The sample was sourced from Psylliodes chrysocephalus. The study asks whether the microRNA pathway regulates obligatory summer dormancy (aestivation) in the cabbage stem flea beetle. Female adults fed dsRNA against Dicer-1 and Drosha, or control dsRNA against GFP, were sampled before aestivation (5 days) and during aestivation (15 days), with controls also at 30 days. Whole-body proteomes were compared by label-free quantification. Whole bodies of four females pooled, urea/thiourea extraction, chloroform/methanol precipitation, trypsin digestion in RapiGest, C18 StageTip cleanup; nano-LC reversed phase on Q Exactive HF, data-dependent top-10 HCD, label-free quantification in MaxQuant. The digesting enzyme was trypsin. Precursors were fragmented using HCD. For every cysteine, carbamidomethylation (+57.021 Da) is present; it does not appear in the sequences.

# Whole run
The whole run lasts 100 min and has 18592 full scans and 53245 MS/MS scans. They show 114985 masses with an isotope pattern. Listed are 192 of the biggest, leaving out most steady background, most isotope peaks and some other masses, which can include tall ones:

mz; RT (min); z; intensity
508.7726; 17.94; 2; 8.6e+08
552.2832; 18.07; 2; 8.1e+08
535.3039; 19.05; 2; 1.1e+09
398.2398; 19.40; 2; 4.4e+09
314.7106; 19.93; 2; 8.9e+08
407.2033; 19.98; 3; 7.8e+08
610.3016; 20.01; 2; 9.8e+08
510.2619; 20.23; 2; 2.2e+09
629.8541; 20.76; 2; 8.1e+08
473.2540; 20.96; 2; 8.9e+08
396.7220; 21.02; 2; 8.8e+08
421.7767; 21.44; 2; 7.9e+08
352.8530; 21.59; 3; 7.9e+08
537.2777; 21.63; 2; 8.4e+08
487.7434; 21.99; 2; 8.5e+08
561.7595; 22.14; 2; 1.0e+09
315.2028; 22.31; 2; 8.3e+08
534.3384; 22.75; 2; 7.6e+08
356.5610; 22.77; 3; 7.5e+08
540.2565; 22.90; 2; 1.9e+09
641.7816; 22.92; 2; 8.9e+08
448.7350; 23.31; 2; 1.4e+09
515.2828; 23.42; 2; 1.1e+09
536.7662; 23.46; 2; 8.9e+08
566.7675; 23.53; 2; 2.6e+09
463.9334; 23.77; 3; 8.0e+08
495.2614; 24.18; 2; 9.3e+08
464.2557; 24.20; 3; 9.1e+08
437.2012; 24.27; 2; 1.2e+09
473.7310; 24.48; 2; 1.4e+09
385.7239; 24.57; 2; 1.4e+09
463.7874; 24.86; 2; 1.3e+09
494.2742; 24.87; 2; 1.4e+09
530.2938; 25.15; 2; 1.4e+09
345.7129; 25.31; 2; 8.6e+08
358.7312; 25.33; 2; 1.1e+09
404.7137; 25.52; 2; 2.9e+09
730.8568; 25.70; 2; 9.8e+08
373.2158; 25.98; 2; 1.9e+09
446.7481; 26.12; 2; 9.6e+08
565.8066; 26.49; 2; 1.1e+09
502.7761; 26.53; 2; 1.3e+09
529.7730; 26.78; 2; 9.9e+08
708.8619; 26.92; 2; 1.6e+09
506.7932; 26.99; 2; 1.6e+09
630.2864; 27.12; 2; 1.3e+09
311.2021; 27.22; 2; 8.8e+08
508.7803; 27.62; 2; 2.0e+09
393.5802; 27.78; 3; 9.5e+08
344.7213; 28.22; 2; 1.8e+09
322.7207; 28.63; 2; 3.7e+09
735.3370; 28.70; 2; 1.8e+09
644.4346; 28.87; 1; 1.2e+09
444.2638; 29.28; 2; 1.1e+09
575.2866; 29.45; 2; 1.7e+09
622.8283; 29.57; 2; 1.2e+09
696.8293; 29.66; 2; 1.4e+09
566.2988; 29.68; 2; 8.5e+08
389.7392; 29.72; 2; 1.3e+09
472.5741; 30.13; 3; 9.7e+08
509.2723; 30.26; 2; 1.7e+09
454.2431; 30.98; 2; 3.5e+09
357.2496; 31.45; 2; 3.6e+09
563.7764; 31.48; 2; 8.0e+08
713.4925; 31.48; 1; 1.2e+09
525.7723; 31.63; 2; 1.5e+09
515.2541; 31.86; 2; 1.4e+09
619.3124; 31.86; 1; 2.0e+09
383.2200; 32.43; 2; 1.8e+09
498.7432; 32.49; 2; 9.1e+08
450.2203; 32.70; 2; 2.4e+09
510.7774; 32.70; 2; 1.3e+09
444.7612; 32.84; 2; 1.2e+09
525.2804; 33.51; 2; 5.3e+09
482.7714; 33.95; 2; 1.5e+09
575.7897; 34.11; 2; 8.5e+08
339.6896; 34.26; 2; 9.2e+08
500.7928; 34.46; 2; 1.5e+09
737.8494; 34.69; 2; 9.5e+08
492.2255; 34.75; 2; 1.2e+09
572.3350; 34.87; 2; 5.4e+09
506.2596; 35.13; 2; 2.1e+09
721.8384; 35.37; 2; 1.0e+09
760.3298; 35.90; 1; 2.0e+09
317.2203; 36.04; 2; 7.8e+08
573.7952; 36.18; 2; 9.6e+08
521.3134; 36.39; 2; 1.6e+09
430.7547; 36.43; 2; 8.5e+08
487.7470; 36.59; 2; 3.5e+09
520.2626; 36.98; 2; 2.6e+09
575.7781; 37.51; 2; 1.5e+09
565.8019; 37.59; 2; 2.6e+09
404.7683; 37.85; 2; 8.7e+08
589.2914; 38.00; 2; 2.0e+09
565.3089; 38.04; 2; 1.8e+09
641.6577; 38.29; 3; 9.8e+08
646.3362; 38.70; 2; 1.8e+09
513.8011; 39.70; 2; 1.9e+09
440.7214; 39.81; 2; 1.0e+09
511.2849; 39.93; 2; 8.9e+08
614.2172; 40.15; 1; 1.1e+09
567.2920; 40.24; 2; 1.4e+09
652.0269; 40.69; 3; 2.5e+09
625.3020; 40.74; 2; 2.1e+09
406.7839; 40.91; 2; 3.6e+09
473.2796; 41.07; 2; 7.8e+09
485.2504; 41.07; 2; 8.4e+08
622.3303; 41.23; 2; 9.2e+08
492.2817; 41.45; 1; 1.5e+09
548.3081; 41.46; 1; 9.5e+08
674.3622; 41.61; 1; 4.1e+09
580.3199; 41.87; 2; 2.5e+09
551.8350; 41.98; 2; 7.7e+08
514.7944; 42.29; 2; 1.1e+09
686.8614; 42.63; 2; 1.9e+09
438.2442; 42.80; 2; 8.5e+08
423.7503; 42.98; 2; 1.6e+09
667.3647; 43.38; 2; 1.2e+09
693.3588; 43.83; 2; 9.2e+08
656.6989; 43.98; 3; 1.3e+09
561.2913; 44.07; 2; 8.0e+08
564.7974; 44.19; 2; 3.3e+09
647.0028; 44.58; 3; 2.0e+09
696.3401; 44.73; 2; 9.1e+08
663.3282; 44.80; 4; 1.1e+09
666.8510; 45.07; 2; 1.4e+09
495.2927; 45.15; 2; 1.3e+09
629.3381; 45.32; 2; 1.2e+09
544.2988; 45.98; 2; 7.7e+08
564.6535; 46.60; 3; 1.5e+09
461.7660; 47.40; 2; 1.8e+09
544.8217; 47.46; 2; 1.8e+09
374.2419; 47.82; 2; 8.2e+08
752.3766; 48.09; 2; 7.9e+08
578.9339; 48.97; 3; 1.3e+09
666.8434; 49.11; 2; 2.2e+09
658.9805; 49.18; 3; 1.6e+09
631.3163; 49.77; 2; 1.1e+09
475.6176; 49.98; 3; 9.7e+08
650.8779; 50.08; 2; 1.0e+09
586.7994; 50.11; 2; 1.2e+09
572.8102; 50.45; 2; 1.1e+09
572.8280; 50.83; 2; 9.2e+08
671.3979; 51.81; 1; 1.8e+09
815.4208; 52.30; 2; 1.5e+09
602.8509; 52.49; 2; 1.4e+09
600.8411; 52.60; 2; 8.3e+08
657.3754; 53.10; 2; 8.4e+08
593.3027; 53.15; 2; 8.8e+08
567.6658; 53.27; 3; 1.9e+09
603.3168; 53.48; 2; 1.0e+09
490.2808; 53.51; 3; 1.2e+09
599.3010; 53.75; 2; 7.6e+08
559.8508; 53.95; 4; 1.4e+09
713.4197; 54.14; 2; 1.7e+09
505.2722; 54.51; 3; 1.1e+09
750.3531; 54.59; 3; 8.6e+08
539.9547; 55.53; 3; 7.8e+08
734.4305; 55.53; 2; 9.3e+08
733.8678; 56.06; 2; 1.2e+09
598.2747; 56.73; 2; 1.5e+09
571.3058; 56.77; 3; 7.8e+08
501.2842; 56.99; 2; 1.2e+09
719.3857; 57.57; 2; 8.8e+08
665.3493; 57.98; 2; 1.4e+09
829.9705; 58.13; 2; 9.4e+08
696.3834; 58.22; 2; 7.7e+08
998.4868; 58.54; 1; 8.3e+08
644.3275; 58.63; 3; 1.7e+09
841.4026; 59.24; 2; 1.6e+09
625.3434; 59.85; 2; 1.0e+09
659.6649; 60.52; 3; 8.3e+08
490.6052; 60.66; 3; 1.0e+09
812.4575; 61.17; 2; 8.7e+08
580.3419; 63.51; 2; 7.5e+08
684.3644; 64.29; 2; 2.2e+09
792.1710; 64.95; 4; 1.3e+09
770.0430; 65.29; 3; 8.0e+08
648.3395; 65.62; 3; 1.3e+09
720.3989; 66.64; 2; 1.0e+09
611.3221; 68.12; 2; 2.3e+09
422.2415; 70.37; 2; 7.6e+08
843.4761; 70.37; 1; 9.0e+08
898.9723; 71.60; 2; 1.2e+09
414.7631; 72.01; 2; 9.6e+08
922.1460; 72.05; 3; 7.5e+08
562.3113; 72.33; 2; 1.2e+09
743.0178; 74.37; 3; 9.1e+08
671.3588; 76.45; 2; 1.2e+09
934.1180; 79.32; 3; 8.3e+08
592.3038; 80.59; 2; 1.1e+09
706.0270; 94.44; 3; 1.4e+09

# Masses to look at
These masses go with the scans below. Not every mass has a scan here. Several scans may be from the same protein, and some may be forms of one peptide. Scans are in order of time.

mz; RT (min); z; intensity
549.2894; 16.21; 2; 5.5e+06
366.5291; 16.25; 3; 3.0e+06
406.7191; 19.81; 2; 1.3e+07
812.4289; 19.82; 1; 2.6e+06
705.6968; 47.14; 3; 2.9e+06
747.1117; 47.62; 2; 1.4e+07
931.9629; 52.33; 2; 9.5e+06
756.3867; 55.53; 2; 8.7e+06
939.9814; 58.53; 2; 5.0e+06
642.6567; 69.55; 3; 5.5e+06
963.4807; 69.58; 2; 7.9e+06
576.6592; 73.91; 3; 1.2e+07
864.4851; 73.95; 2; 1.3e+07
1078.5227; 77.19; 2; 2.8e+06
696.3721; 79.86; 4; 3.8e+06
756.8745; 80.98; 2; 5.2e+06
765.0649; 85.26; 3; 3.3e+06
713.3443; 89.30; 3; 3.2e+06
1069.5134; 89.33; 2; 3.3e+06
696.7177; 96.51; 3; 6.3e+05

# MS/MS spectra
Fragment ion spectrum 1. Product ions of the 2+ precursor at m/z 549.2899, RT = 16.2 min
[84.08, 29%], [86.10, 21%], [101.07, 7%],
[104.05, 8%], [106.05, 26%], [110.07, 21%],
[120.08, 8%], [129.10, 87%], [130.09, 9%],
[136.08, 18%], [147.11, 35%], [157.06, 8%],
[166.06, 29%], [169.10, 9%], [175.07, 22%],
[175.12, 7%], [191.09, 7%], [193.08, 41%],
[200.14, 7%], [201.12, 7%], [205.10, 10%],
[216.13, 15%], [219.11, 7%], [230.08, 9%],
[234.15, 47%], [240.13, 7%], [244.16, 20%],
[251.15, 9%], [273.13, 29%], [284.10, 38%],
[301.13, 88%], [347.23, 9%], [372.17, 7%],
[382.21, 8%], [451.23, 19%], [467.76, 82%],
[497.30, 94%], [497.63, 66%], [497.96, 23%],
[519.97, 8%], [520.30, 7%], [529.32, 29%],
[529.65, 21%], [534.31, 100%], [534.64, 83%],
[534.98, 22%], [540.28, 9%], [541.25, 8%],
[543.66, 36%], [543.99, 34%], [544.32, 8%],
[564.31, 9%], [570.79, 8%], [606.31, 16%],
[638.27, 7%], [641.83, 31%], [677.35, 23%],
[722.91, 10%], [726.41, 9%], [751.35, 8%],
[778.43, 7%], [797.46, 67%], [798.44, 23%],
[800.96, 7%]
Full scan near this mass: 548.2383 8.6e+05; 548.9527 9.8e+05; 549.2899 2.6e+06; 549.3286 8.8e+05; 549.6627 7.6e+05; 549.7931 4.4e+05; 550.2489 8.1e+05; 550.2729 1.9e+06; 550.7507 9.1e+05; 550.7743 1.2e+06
Proposed sequence: YHAEHLLSK
Confidence: high, 99%
Not ruled out: n/a
Source protein: S-formylglutathione hydrolase (PSYICH_LOCUS8679, A0A9P0D085)
Ion assignments:
* 147.11 = y1
* 234.15 = y2
* 347.23 = y3
* 797.46 = y7
* 467.76 = y8(2+)
* 301.13 = b2
* 372.17 = b3
* 638.27 = b5
* 751.35 = b6
* 129.10 = y1-18
* 130.09 = y1-17
* 216.13 = y2-18
* 273.13 = a2
* 540.28 = parent-18(2+)
* 84.08 = imm K-17
* 86.10 = imm L/I
* 110.07 = imm H
* 136.08 = imm Y

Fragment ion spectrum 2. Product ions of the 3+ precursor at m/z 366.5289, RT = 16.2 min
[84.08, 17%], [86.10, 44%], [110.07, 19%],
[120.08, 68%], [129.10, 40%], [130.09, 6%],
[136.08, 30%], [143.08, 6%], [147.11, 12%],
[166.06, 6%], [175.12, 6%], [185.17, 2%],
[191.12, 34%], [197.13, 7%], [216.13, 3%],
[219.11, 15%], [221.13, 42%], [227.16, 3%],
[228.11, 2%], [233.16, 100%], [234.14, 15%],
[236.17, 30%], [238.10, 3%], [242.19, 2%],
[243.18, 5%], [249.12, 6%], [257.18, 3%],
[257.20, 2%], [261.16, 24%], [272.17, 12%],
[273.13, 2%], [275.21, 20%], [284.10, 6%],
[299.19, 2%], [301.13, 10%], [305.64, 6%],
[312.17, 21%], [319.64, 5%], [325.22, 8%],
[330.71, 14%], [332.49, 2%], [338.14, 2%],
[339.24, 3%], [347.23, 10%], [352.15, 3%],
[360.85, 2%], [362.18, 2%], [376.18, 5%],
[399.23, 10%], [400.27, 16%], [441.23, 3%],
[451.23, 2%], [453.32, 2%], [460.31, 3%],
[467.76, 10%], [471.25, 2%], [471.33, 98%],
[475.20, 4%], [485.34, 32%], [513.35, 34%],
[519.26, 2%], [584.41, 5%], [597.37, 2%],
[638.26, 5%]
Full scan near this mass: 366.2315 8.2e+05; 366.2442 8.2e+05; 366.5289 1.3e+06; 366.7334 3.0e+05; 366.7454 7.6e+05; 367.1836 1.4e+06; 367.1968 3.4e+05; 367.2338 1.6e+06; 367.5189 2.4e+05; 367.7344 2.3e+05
Same neutral mass as scan 1, in a different charge state and at about the same time. Recurring here: scan 1's b2, b5, y1, y2, y3 and y8(2+).
Proposed sequence: YHAEHLLSK
Confidence: high, 99%
Not ruled out: n/a
Source protein: S-formylglutathione hydrolase (PSYICH_LOCUS8679, A0A9P0D085)
Ion assignments:
* 147.11 = y1
* 234.14 = y2
* 347.23 = y3
* 460.31 = y4
* 597.37 = y5
* 299.19 = y5(2+)
* 399.23 = y7(2+)
* 467.76 = y8(2+)
* 312.17 = y8(3+)
* 301.13 = b2
* 638.26 = b5
* 319.64 = b5(2+)
* 376.18 = b6(2+)
* 129.10 = y1-18
* 130.09 = y1-17
* 216.13 = y2-18
* 273.13 = a2
* 360.85 = parent-17(3+)
* 338.14 = internal HAE
* 451.23 = internal AEHL
* 475.20 = internal HAEH
* 84.08 = imm K-17
* 86.10 = imm L/I
* 110.07 = imm H
* 136.08 = imm Y

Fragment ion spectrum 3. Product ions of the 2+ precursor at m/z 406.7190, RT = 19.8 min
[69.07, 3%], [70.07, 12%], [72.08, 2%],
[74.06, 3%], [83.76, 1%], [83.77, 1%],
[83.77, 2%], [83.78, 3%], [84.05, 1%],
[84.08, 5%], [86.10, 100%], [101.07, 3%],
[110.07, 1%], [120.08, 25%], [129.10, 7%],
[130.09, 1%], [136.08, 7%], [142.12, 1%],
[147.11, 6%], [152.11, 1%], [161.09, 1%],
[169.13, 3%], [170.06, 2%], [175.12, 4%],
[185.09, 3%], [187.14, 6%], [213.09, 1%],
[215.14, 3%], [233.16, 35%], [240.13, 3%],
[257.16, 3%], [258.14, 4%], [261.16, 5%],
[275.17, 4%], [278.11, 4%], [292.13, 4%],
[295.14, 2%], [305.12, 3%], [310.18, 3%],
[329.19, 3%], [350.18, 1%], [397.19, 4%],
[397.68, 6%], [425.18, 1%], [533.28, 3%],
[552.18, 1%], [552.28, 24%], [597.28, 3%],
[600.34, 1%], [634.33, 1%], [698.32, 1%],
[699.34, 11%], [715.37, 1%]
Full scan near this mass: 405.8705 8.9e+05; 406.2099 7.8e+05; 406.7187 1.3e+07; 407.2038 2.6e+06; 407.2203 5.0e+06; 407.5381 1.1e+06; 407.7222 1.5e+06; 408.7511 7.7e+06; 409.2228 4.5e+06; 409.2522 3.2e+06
Proposed sequence: IFGGYQK
Confidence: fairly high, 90%
Not ruled out: n/a
Source protein: S-formylglutathione hydrolase (PSYICH_LOCUS8679, A0A9P0D085)
Ion assignments:
* 147.11 = y1
* 275.17 = y2
* 552.28 = y5
* 699.34 = y6
* 350.18 = y6(2+)
* 261.16 = b2
* 129.10 = y1-18
* 130.09 = y1-17
* 257.16 = y2-18
* 258.14 = y2-17
* 233.16 = a2
* 278.11 = internal GGY
* 292.13 = internal YQ
* 425.18 = internal FGGY
* 84.05 = imm Q-17
* 84.08 = imm K-17
* 86.10 = imm L/I
* 101.07 = imm Q
* 120.08 = imm F
* 136.08 = imm Y

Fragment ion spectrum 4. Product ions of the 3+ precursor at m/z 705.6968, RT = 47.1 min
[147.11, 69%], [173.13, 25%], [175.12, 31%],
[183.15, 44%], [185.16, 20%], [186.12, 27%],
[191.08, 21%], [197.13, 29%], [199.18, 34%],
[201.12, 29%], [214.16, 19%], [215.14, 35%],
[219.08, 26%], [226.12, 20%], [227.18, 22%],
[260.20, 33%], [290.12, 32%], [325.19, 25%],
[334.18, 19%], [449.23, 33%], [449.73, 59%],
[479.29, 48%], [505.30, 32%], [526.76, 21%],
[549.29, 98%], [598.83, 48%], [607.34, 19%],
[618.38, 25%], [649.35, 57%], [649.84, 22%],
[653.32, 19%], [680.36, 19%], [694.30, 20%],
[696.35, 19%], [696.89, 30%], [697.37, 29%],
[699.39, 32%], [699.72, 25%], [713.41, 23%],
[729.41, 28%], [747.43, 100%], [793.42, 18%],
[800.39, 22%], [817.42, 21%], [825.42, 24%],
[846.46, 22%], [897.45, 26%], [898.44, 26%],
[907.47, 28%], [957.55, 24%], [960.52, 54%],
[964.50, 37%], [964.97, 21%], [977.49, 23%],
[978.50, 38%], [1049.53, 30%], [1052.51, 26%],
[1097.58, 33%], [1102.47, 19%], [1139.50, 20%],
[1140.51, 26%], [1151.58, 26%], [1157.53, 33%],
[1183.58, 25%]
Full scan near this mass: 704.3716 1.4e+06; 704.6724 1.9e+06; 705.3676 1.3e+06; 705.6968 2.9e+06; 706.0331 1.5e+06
Proposed sequence: EDQAIHYVSNPIEIGTTVK with an M+1 precursor
Confidence: fairly high, 85%
Not ruled out: something else (very low, 15%)
Source protein: Alanyl-transfer RNA synthetases family profile domain-containing protein (PSYICH_LOCUS15331, A0A9P0DF12)
Ion assignments:
* 147.11 = y1
* 505.30 = y5
* 618.38 = y6
* 747.43 = y7
* 957.55 = y9
* 479.29 = y9(2+)
* 1157.53 = b10
* 729.41 = y7-18
* 1139.50 = b10-18
* 1140.51 = b10-17
* 325.19 = internal NPI

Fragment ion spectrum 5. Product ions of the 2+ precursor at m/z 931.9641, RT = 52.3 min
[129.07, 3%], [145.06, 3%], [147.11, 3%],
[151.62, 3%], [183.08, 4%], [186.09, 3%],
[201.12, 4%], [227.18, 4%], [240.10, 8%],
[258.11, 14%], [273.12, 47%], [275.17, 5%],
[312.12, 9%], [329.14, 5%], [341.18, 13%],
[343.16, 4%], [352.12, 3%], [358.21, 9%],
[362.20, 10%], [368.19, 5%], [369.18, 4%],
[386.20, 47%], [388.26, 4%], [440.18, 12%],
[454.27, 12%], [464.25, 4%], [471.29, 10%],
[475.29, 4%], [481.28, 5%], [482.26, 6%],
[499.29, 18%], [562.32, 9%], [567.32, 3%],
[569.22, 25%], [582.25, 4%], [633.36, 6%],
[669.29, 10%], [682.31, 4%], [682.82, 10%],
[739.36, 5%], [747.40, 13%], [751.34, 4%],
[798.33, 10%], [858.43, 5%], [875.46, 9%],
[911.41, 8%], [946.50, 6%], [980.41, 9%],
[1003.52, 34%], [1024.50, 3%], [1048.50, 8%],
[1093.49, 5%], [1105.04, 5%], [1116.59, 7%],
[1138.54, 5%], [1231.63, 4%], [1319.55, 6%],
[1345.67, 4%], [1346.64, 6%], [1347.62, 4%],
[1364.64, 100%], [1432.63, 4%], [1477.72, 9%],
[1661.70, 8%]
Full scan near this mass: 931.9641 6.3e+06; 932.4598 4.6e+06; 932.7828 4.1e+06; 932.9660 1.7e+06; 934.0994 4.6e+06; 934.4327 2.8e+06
Proposed sequence: SGQLLPENLIESCTSSK
Confidence: high, 99%
Not ruled out: n/a
Source protein: S-formylglutathione hydrolase (PSYICH_LOCUS8679, A0A9P0D085)
Ion assignments:
* 147.11 = y1
* 582.25 = y5
* 669.29 = y6
* 798.33 = y7
* 911.41 = y8
* 1024.50 = y9
* 1138.54 = y10
* 1364.64 = y12
* 682.82 = y12(2+)
* 1477.72 = y13
* 739.36 = y13(2+)
* 145.06 = b2
* 273.12 = b3
* 386.20 = b4
* 499.29 = b5
* 368.19 = b4-18
* 481.28 = b5-18
* 482.26 = b5-17
* 358.21 = a4
* 471.29 = a5
* 186.09 = internal GQ
* 227.18 = internal LL

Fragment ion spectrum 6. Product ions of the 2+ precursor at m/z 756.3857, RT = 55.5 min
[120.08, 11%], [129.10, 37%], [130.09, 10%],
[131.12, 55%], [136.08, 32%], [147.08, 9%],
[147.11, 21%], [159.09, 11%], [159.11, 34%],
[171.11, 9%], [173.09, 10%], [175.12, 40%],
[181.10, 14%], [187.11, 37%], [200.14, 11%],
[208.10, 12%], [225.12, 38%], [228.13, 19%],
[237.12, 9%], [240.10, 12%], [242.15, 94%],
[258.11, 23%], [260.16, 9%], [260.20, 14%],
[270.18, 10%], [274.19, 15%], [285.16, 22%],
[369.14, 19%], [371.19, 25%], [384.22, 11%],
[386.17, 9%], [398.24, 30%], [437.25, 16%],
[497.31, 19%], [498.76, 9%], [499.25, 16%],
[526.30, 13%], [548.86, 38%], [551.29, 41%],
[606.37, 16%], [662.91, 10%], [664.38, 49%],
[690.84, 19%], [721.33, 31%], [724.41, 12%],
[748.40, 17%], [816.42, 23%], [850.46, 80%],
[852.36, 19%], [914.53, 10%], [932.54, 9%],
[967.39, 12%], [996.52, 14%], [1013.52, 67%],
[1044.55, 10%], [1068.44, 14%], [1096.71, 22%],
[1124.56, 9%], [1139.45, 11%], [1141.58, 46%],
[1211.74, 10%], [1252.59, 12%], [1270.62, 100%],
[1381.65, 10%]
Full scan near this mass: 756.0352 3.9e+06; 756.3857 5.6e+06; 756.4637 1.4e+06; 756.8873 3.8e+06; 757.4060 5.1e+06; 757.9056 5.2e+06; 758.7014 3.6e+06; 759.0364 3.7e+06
Proposed sequence: LQEQYWLNYVR
Confidence: high, 99%
Not ruled out: n/a
Source protein: Saposin B-type domain-containing protein (PSYICH_LOCUS11030, A0A9P0D3A0)
Ion assignments:
* 175.12 = y1
* 274.19 = y2
* 437.25 = y3
* 551.29 = y4
* 664.38 = y5
* 850.46 = y6
* 1013.52 = y7
* 1141.58 = y8
* 1270.62 = y9
* 242.15 = b2
* 371.19 = b3
* 499.25 = b4
* 1124.56 = y8-17
* 1381.65 = y10-17
* 690.84 = y10-18(2+)
* 225.12 = b2-17
* 200.14 = internal LN-28
* 228.13 = internal LN
* 240.10 = internal QE-18
* 258.11 = internal QE
* 386.17 = internal QEQ
* 136.08 = imm Y
* 159.09 = imm W
Probably co-isolated: IPSAVGYQPTLATDMGTMQER [z=3] - y6 721.33, b8 816.42, y8 967.39, y9 1068.44

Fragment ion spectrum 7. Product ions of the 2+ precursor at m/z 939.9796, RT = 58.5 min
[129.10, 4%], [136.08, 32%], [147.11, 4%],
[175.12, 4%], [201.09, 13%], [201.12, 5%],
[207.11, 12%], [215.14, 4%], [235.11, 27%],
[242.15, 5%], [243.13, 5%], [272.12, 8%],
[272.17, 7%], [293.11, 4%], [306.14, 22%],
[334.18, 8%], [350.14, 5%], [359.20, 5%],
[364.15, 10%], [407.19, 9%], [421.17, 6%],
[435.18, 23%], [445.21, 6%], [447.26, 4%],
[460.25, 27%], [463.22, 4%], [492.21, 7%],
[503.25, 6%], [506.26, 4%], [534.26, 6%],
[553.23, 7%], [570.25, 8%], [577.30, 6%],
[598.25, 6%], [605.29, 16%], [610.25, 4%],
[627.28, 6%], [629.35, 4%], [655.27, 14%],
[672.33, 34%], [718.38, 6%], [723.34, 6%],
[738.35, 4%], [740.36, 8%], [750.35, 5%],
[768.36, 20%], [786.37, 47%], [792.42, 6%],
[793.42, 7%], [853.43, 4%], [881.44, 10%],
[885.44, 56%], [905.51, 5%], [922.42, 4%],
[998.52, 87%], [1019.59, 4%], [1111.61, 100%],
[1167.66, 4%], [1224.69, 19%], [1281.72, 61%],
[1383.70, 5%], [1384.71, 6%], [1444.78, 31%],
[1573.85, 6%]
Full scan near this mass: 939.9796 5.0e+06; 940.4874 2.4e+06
Proposed sequence: YAAEYGIIIVNPDTSPR
Confidence: high, 99%
Not ruled out: n/a
Source protein: S-formylglutathione hydrolase (PSYICH_LOCUS8679, A0A9P0D085)
Ion assignments:
* 175.12 = y1
* 272.17 = y2
* 359.20 = y3
* 460.25 = y4
* 672.33 = y6
* 786.37 = y7
* 885.44 = y8
* 998.52 = y9
* 1111.61 = y10
* 1224.69 = y11
* 1281.72 = y12
* 1444.78 = y13
* 235.11 = b2
* 306.14 = b3
* 435.18 = b4
* 598.25 = b5
* 655.27 = b6
* 768.36 = b7
* 881.44 = b8
* 750.35 = b7-18
* 207.11 = a2
* 407.19 = a4
* 570.25 = a5
* 627.28 = a6
* 740.36 = a7
* 201.09 = internal AE
* 272.12 = internal AAE
* 293.11 = internal EY
* 334.18 = internal YGI
* 350.14 = internal EYG
* 364.15 = internal AEY
* 421.17 = internal AEYG
* 447.26 = internal YGII
* 463.22 = internal EYGI
* 136.08 = imm Y

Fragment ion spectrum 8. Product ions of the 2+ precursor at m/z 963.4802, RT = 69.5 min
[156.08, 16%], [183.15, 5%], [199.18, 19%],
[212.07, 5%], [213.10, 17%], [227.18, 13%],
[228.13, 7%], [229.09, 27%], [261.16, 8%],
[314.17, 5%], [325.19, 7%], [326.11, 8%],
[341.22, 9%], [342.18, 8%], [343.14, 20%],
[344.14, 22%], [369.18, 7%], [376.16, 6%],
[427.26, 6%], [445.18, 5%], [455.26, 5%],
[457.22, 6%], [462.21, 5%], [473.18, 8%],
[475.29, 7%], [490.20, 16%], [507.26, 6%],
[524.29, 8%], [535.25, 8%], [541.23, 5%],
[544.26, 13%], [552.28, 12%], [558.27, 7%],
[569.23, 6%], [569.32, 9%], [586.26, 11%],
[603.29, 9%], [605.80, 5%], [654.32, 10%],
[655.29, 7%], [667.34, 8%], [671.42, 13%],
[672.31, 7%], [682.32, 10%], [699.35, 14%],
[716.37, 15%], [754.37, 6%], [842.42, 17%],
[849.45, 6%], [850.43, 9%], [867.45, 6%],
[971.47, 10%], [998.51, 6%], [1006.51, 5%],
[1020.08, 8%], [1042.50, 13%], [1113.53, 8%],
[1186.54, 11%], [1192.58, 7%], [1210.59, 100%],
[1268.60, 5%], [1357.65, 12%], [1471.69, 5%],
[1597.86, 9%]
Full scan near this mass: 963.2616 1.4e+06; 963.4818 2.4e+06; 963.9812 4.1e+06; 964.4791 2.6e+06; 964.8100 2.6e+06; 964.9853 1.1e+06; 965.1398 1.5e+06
Proposed sequence: LINNNFPAAEGLQSIMGH
Confidence: high, 99%
Not ruled out: n/a
Source protein: S-formylglutathione hydrolase (PSYICH_LOCUS8679, A0A9P0D085)
Ion assignments:
* 156.08 = y1
* 213.10 = y2
* 344.14 = y3
* 457.22 = y4
* 544.26 = y5
* 672.31 = y6
* 842.42 = y8
* 971.47 = y9
* 1042.50 = y10
* 1113.53 = y11
* 1210.59 = y12
* 605.80 = y12(2+)
* 1357.65 = y13
* 1471.69 = y14
* 227.18 = b2
* 341.22 = b3
* 455.26 = b4
* 716.37 = b6
* 655.29 = y6-17
* 1192.58 = y12-18
* 552.28 = b5-17
* 699.35 = b6-17
* 199.18 = a2
* 228.13 = internal IN
* 229.09 = internal NN
* 342.18 = internal INN
* 343.14 = internal NNN
* 369.18 = internal PAAE
* 376.16 = internal NNF
* 490.20 = internal NNNF

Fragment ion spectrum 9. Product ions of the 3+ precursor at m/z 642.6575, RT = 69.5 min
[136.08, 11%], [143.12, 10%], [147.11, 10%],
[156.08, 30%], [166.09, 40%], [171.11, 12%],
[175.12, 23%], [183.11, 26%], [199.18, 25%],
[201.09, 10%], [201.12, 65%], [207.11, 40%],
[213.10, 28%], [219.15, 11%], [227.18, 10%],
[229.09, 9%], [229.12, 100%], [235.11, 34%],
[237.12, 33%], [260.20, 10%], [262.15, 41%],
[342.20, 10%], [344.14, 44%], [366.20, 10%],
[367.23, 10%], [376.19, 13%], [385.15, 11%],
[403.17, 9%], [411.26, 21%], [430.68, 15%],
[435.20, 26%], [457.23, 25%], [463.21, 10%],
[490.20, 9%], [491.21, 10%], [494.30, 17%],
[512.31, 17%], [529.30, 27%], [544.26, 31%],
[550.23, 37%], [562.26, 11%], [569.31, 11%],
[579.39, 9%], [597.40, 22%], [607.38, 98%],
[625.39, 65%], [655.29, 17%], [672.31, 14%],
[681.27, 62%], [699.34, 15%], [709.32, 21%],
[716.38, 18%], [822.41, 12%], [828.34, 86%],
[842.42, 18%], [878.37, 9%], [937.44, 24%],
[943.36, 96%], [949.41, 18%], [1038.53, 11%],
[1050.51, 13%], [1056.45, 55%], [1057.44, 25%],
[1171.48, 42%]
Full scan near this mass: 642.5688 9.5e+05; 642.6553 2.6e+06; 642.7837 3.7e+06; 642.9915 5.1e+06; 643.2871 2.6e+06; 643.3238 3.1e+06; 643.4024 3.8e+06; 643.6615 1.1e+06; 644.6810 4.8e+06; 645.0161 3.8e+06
Same neutral mass as scan 8, at another charge and at about the same time. Shared peaks include scan 8's b6, y1, y2, y3, y4, y5, y6 and y8.
Proposed sequence: LINNNFPAAEGLQSIMGH
Confidence: high, 99%
Not ruled out: n/a
Source protein: S-formylglutathione hydrolase (PSYICH_LOCUS8679, A0A9P0D085)
Ion assignments:
* 156.08 = y1
* 213.10 = y2
* 344.14 = y3
* 457.23 = y4
* 229.12 = y4(2+)
* 544.26 = y5
* 672.31 = y6
* 842.42 = y8
* 227.18 = b2
* 569.31 = b5
* 716.38 = b6
* 655.29 = y6-17
* 699.34 = b6-17
* 199.18 = a2
* 490.20 = internal NNNF

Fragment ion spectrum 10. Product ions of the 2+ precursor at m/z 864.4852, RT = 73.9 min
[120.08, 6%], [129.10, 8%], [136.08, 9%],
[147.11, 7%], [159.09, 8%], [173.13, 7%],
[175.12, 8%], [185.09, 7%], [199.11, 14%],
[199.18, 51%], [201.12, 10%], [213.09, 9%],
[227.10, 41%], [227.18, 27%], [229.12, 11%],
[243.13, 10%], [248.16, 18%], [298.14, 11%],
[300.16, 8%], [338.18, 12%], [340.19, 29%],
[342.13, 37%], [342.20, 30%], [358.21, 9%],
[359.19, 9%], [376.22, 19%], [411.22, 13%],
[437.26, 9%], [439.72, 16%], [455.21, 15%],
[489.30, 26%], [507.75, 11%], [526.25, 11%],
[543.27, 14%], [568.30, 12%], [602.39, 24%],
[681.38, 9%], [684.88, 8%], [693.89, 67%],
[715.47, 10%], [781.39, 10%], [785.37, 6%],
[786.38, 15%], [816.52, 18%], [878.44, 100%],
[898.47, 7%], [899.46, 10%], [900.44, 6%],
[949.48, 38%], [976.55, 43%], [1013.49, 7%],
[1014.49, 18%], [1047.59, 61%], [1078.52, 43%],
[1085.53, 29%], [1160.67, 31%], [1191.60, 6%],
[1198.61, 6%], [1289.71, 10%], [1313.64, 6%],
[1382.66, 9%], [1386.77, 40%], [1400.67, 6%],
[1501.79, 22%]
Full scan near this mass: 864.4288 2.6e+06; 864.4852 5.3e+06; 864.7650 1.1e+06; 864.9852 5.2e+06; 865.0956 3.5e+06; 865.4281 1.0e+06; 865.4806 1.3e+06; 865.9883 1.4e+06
Proposed sequence: ILDPELACTILLQTK
Confidence: high, 99%
Not ruled out: n/a
Source protein: Saposin B-type domain-containing protein (PSYICH_LOCUS11030, A0A9P0D3A0)
Ion assignments:
* 147.11 = y1
* 248.16 = y2
* 376.22 = y3
* 489.30 = y4
* 602.39 = y5
* 715.47 = y6
* 816.52 = y7
* 976.55 = y8
* 1047.59 = y9
* 1160.67 = y10
* 1289.71 = y11
* 1386.77 = y12
* 693.89 = y12(2+)
* 1501.79 = y13
* 227.18 = b2
* 342.20 = b3
* 568.30 = b5
* 681.38 = b6
* 1013.49 = b9
* 129.10 = y1-18
* 358.21 = y3-18
* 359.19 = y3-17
* 684.88 = y12-18(2+)
* 199.18 = a2
* 185.09 = internal DP-28
* 199.11 = internal PE-28
* 201.12 = internal LD-28
* 213.09 = internal DP
* 227.10 = internal PE
* 229.12 = internal LD
* 243.13 = internal EL
* 340.19 = internal PEL
* 342.13 = internal DPE
* 411.22 = internal PELA
* 455.21 = internal LDPE

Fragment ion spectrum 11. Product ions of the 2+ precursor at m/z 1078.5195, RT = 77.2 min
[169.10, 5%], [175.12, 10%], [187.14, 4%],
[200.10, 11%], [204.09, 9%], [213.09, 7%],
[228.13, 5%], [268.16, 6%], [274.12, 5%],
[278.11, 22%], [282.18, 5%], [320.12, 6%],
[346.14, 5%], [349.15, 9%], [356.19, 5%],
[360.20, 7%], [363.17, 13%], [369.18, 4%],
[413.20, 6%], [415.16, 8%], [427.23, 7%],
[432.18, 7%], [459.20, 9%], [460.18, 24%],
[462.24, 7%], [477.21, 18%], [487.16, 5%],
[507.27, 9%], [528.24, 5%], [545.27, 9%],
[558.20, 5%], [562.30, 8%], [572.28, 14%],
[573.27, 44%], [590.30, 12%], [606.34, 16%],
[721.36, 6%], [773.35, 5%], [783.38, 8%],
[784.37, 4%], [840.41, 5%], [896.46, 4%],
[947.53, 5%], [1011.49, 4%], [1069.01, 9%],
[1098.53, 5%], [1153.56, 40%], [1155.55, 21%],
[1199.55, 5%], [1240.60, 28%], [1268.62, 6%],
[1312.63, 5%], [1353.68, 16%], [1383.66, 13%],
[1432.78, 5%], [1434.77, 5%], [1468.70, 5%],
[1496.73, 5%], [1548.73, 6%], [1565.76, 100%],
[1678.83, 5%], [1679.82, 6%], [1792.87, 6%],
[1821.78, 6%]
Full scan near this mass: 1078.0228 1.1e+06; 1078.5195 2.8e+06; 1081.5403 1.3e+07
Proposed sequence: QAYNLPDLSPTSFDVFANR with an M+1 precursor
Confidence: fairly high, 90%
Not ruled out: n/a
Source protein: Saposin B-type domain-containing protein (PSYICH_LOCUS11030, A0A9P0D3A0)
Ion assignments:
* 175.12 = y1
* 360.20 = y3
* 507.27 = y4
* 606.34 = y5
* 721.36 = y6
* 1153.56 = y10
* 1240.60 = y11
* 1353.68 = y12
* 1468.70 = y13
* 1565.76 = y14
* 783.38 = y14(2+)
* 1678.83 = y15
* 1792.87 = y16
* 200.10 = b2
* 363.17 = b3
* 477.21 = b4
* 590.30 = b5
* 1548.73 = y14-17
* 346.14 = b3-17
* 459.20 = b4-18
* 460.18 = b4-17
* 572.28 = b5-18
* 573.27 = b5-17
* 784.37 = b7-18
* 562.30 = a5
* 1069.01 = parent-18(2+)
* 213.09 = internal PD
* 228.13 = internal NL
* 278.11 = internal YN
* 349.15 = internal AYN
* 413.20 = internal PDLS
* 462.24 = internal AYNL
* 1679.82 = y15+i

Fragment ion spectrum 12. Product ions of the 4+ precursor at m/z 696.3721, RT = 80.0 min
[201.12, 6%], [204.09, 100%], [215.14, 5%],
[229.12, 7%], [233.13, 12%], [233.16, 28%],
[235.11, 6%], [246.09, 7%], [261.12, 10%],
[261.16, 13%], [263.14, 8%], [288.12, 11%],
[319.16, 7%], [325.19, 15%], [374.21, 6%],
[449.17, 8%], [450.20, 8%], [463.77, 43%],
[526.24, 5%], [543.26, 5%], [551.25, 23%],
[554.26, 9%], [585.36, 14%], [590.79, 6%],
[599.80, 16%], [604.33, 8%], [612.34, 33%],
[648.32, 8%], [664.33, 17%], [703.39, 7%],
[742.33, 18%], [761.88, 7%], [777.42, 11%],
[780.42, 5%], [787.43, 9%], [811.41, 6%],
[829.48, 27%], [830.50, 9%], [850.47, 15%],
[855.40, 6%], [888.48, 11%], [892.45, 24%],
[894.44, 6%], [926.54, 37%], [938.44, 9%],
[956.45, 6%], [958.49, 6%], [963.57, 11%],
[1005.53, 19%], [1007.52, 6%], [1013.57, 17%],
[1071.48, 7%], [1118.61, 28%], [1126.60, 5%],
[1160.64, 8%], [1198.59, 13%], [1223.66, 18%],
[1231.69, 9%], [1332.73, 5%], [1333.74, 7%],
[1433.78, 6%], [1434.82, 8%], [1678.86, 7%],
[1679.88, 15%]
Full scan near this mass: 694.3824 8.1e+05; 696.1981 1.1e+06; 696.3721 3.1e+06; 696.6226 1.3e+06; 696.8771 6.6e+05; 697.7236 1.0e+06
Proposed sequence: IFSVIGNHESNPLNVFSPPFPDIIK with an M+1 precursor
Confidence: fairly high, 90%
Not ruled out: n/a
Source protein: Saposin B-type domain-containing protein (PSYICH_LOCUS11030, A0A9P0D3A0)
Ion assignments:
* 585.36 = y5
* 829.48 = y7
* 926.54 = y8
* 463.77 = y8(2+)
* 1013.57 = y9
* 1160.64 = y10
* 261.16 = b2
* 1198.59 = b11
* 599.80 = b11(2+)
* 648.32 = b12(2+)
* 761.88 = b14(2+)
* 811.41 = b15(2+)
* 850.47 = b8-18
* 590.79 = b11-18(2+)
* 233.16 = a2
* 325.19 = internal NPL
* 554.26 = internal PPFPD

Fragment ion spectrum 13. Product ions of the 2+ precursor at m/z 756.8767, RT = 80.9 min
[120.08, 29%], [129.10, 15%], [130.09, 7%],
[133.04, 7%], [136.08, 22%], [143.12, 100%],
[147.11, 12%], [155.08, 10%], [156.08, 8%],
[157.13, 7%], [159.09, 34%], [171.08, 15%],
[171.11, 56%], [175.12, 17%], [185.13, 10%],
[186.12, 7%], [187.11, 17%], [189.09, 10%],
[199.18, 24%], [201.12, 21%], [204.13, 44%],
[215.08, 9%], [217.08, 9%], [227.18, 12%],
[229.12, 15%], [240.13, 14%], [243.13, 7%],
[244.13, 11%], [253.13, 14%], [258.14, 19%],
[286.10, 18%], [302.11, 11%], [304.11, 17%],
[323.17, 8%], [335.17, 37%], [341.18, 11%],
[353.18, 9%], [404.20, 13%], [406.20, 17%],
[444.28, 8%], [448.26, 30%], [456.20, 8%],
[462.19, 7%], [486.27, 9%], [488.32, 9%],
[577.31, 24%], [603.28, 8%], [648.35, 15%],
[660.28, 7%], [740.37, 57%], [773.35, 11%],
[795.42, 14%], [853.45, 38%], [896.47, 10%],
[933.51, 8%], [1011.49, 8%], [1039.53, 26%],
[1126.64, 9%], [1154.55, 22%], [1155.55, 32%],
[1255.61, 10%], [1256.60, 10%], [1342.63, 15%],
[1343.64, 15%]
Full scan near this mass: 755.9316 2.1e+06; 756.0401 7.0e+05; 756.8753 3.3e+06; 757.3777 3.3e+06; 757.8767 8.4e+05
Proposed sequence: GLSTDWLYELMGK
Confidence: high, 99%
Not ruled out: n/a
Source protein: Saposin B-type domain-containing protein (PSYICH_LOCUS11030, A0A9P0D3A0)
Ion assignments:
* 147.11 = y1
* 204.13 = y2
* 335.17 = y3
* 448.26 = y4
* 577.31 = y5
* 740.37 = y6
* 853.45 = y7
* 1039.53 = y8
* 1154.55 = y9
* 1255.61 = y10
* 1342.63 = y11
* 171.11 = b2
* 258.14 = b3
* 129.10 = y1-18
* 130.09 = y1-17
* 186.12 = y2-18
* 187.11 = y2-17
* 240.13 = b3-18
* 341.18 = b4-18
* 456.20 = b5-18
* 143.12 = a2
* 171.08 = internal ST-18
* 189.09 = internal ST
* 201.12 = internal LS
* 217.08 = internal TD
* 243.13 = internal EL
* 286.10 = internal STD-18
* 302.11 = internal DW
* 304.11 = internal STD
* 406.20 = internal LYE
* 136.08 = imm Y
* 159.09 = imm W
* 1256.60 = y10+i
* 1343.64 = y11+i

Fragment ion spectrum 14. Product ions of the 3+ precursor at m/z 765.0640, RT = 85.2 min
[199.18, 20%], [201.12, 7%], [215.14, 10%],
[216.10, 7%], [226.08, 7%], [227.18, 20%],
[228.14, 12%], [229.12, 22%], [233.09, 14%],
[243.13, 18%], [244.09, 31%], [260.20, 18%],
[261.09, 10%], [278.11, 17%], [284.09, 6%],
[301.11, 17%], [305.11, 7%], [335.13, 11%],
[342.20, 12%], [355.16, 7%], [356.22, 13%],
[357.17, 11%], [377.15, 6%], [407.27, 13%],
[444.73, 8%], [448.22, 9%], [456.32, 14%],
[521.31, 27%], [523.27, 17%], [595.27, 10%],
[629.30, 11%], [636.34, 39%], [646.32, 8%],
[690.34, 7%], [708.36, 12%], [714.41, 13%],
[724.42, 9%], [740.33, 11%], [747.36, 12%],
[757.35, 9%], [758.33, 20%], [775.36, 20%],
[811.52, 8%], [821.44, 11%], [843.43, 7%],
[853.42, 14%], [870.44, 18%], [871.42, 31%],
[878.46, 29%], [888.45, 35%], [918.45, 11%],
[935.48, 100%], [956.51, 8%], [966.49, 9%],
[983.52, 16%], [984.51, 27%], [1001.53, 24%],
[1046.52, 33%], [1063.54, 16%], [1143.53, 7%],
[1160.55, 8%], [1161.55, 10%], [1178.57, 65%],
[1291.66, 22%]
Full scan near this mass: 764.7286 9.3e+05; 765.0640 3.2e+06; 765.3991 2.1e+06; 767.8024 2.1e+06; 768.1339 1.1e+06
Proposed sequence: YNGPTLELLIDQGLEDNFLK with an M+1 precursor
Confidence: high, 99%
Not ruled out: n/a
Source protein: S-formylglutathione hydrolase (PSYICH_LOCUS8679, A0A9P0D085)
Ion assignments:
* 260.20 = y2
* 407.27 = y3
* 521.31 = y4
* 636.34 = y5
* 878.46 = y7
* 935.48 = y8
* 1063.54 = y9
* 1178.57 = y10
* 1291.66 = y11
* 278.11 = b2
* 335.13 = b3
* 646.32 = b6
* 775.36 = b7
* 888.45 = b8
* 1001.53 = b9
* 747.36 = y6-18
* 918.45 = y8-17
* 1046.52 = y9-17
* 523.27 = y9-18(2+)
* 1160.55 = y10-18
* 1161.55 = y10-17
* 261.09 = b2-17
* 629.30 = b6-17
* 757.35 = b7-18
* 758.33 = b7-17
* 870.44 = b8-18
* 871.42 = b8-17
* 983.52 = b9-18
* 984.51 = b9-17
* 199.18 = internal LL-28
* 201.12 = internal ID-28
* 215.14 = internal TL
* 216.10 = internal DQ-28
* 227.18 = internal LL
* 229.12 = internal ID
* 243.13 = internal LE
* 244.09 = internal DQ
* 301.11 = internal DQG
* 342.20 = internal LID
* 356.22 = internal LEL
* 357.17 = internal IDQ
* 377.15 = internal DNF

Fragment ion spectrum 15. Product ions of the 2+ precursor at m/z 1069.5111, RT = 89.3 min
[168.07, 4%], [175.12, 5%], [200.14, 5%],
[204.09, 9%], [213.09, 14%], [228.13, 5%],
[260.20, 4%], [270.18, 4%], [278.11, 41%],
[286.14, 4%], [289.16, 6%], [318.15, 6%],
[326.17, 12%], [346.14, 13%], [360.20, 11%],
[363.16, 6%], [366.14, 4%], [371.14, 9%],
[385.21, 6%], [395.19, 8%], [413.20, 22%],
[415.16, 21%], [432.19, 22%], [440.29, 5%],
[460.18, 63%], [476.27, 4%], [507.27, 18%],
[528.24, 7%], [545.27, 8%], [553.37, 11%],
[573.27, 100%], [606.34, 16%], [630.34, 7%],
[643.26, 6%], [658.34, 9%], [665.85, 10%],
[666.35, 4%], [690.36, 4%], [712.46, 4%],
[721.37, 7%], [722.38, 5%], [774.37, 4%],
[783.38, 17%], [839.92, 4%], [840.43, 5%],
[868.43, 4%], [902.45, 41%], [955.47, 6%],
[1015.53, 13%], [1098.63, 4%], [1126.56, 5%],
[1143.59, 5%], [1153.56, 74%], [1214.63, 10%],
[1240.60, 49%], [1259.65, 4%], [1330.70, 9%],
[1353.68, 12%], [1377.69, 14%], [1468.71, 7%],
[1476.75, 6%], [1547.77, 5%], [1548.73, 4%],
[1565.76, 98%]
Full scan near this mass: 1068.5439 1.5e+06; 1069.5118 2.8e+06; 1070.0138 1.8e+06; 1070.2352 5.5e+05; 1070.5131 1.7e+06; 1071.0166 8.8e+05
Proposed sequence: [Gln->pyro-Glu]-QAYNLPDLSPTSFDVFANR
Confidence: high, 99%
Not ruled out: n/a
Source protein: Saposin B-type domain-containing protein (PSYICH_LOCUS11030, A0A9P0D3A0)
Ion assignments:
* 175.12 = y1
* 289.16 = y2
* 360.20 = y3
* 507.27 = y4
* 606.34 = y5
* 721.37 = y6
* 868.43 = y7
* 955.47 = y8
* 1153.56 = y10
* 1240.60 = y11
* 1353.68 = y12
* 1468.71 = y13
* 1565.76 = y14
* 783.38 = y14(2+)
* 839.92 = y15(2+)
* 346.14 = b3
* 460.18 = b4
* 573.27 = b5
* 1547.77 = y14-18
* 1548.73 = y14-17
* 774.37 = y14-18(2+)
* 318.15 = a3
* 432.19 = a4
* 545.27 = a5
* 200.14 = internal NL-28
* 213.09 = internal PD
* 228.13 = internal NL
* 278.11 = internal YN
* 286.14 = internal SPT
* 326.17 = internal LPD
* 413.20 = internal PDLS
* 840.43 = y15(2+)+i

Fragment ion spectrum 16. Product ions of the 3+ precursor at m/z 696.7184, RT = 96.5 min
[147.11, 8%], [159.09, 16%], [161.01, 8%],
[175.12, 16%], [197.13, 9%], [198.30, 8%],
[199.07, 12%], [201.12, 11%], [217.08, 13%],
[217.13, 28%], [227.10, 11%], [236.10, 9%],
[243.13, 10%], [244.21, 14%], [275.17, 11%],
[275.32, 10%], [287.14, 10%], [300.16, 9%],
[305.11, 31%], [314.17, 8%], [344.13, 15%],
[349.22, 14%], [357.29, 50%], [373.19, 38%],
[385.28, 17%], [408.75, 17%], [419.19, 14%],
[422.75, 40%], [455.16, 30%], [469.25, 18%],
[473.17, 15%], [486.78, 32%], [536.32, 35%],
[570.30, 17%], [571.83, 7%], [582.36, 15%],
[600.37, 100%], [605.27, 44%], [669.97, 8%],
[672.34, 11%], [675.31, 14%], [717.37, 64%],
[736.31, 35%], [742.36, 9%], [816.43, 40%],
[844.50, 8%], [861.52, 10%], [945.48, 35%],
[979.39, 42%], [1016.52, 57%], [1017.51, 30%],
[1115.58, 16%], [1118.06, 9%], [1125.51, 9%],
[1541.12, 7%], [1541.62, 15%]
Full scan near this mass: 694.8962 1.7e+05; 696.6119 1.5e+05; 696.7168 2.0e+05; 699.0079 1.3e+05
Proposed sequence: no reliable match

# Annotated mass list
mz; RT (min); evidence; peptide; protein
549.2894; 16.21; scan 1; YHAEHLLSK; S-formylglutathione hydrolase (A0A9P0D085)
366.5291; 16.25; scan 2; YHAEHLLSK; S-formylglutathione hydrolase (A0A9P0D085)
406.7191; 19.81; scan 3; IFGGYQK; S-formylglutathione hydrolase (A0A9P0D085)
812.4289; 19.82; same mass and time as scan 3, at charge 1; IFGGYQK; S-formylglutathione hydrolase (A0A9P0D085)
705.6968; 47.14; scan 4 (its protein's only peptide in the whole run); EDQAIHYVSNPIEIGTTVK with an M+1 precursor; Alanyl-transfer RNA synthetases family profile domain-containing protein (A0A9P0DF12) (rests on one peptide)
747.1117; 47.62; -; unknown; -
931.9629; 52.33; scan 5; SGQLLPENLIESCTSSK; S-formylglutathione hydrolase (A0A9P0D085)
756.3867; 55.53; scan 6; LQEQYWLNYVR; Saposin B-type domain-containing protein (A0A9P0D3A0)
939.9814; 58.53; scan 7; YAAEYGIIIVNPDTSPR; S-formylglutathione hydrolase (A0A9P0D085)
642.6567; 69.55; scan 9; LINNNFPAAEGLQSIMGH; S-formylglutathione hydrolase (A0A9P0D085)
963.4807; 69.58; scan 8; LINNNFPAAEGLQSIMGH; S-formylglutathione hydrolase (A0A9P0D085)
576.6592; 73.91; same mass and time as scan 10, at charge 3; ILDPELACTILLQTK; Saposin B-type domain-containing protein (A0A9P0D3A0)
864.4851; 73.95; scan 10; ILDPELACTILLQTK; Saposin B-type domain-containing protein (A0A9P0D3A0)
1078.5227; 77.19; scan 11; QAYNLPDLSPTSFDVFANR with an M+1 precursor; Saposin B-type domain-containing protein (A0A9P0D3A0)
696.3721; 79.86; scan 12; IFSVIGNHESNPLNVFSPPFPDIIK with an M+1 precursor; Saposin B-type domain-containing protein (A0A9P0D3A0)
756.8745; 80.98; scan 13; GLSTDWLYELMGK; Saposin B-type domain-containing protein (A0A9P0D3A0)
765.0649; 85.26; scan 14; YNGPTLELLIDQGLEDNFLK with an M+1 precursor; S-formylglutathione hydrolase (A0A9P0D085)
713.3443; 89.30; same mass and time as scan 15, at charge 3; [Gln->pyro-Glu]-QAYNLPDLSPTSFDVFANR; Saposin B-type domain-containing protein (A0A9P0D3A0)
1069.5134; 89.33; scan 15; [Gln->pyro-Glu]-QAYNLPDLSPTSFDVFANR; Saposin B-type domain-containing protein (A0A9P0D3A0)
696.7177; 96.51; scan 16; unknown; -

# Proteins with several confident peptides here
- Scans 1, 2, 3, 5, 7, 8, 9 and 14: 6 peptides of S-formylglutathione hydrolase (PSYICH_LOCUS8679, A0A9P0D085). These scans cover residues 11-17, 71-87, 132-149, 213-249 and 277-285 of its 287 residues.
- Scans 6, 10, 11, 12, 13 and 15: 5 peptides of Saposin B-type domain-containing protein (PSYICH_LOCUS11030, A0A9P0D3A0). These scans cover residues 231-245, 391-415, 417-429, 620-638 and 645-655 of its 693 residues.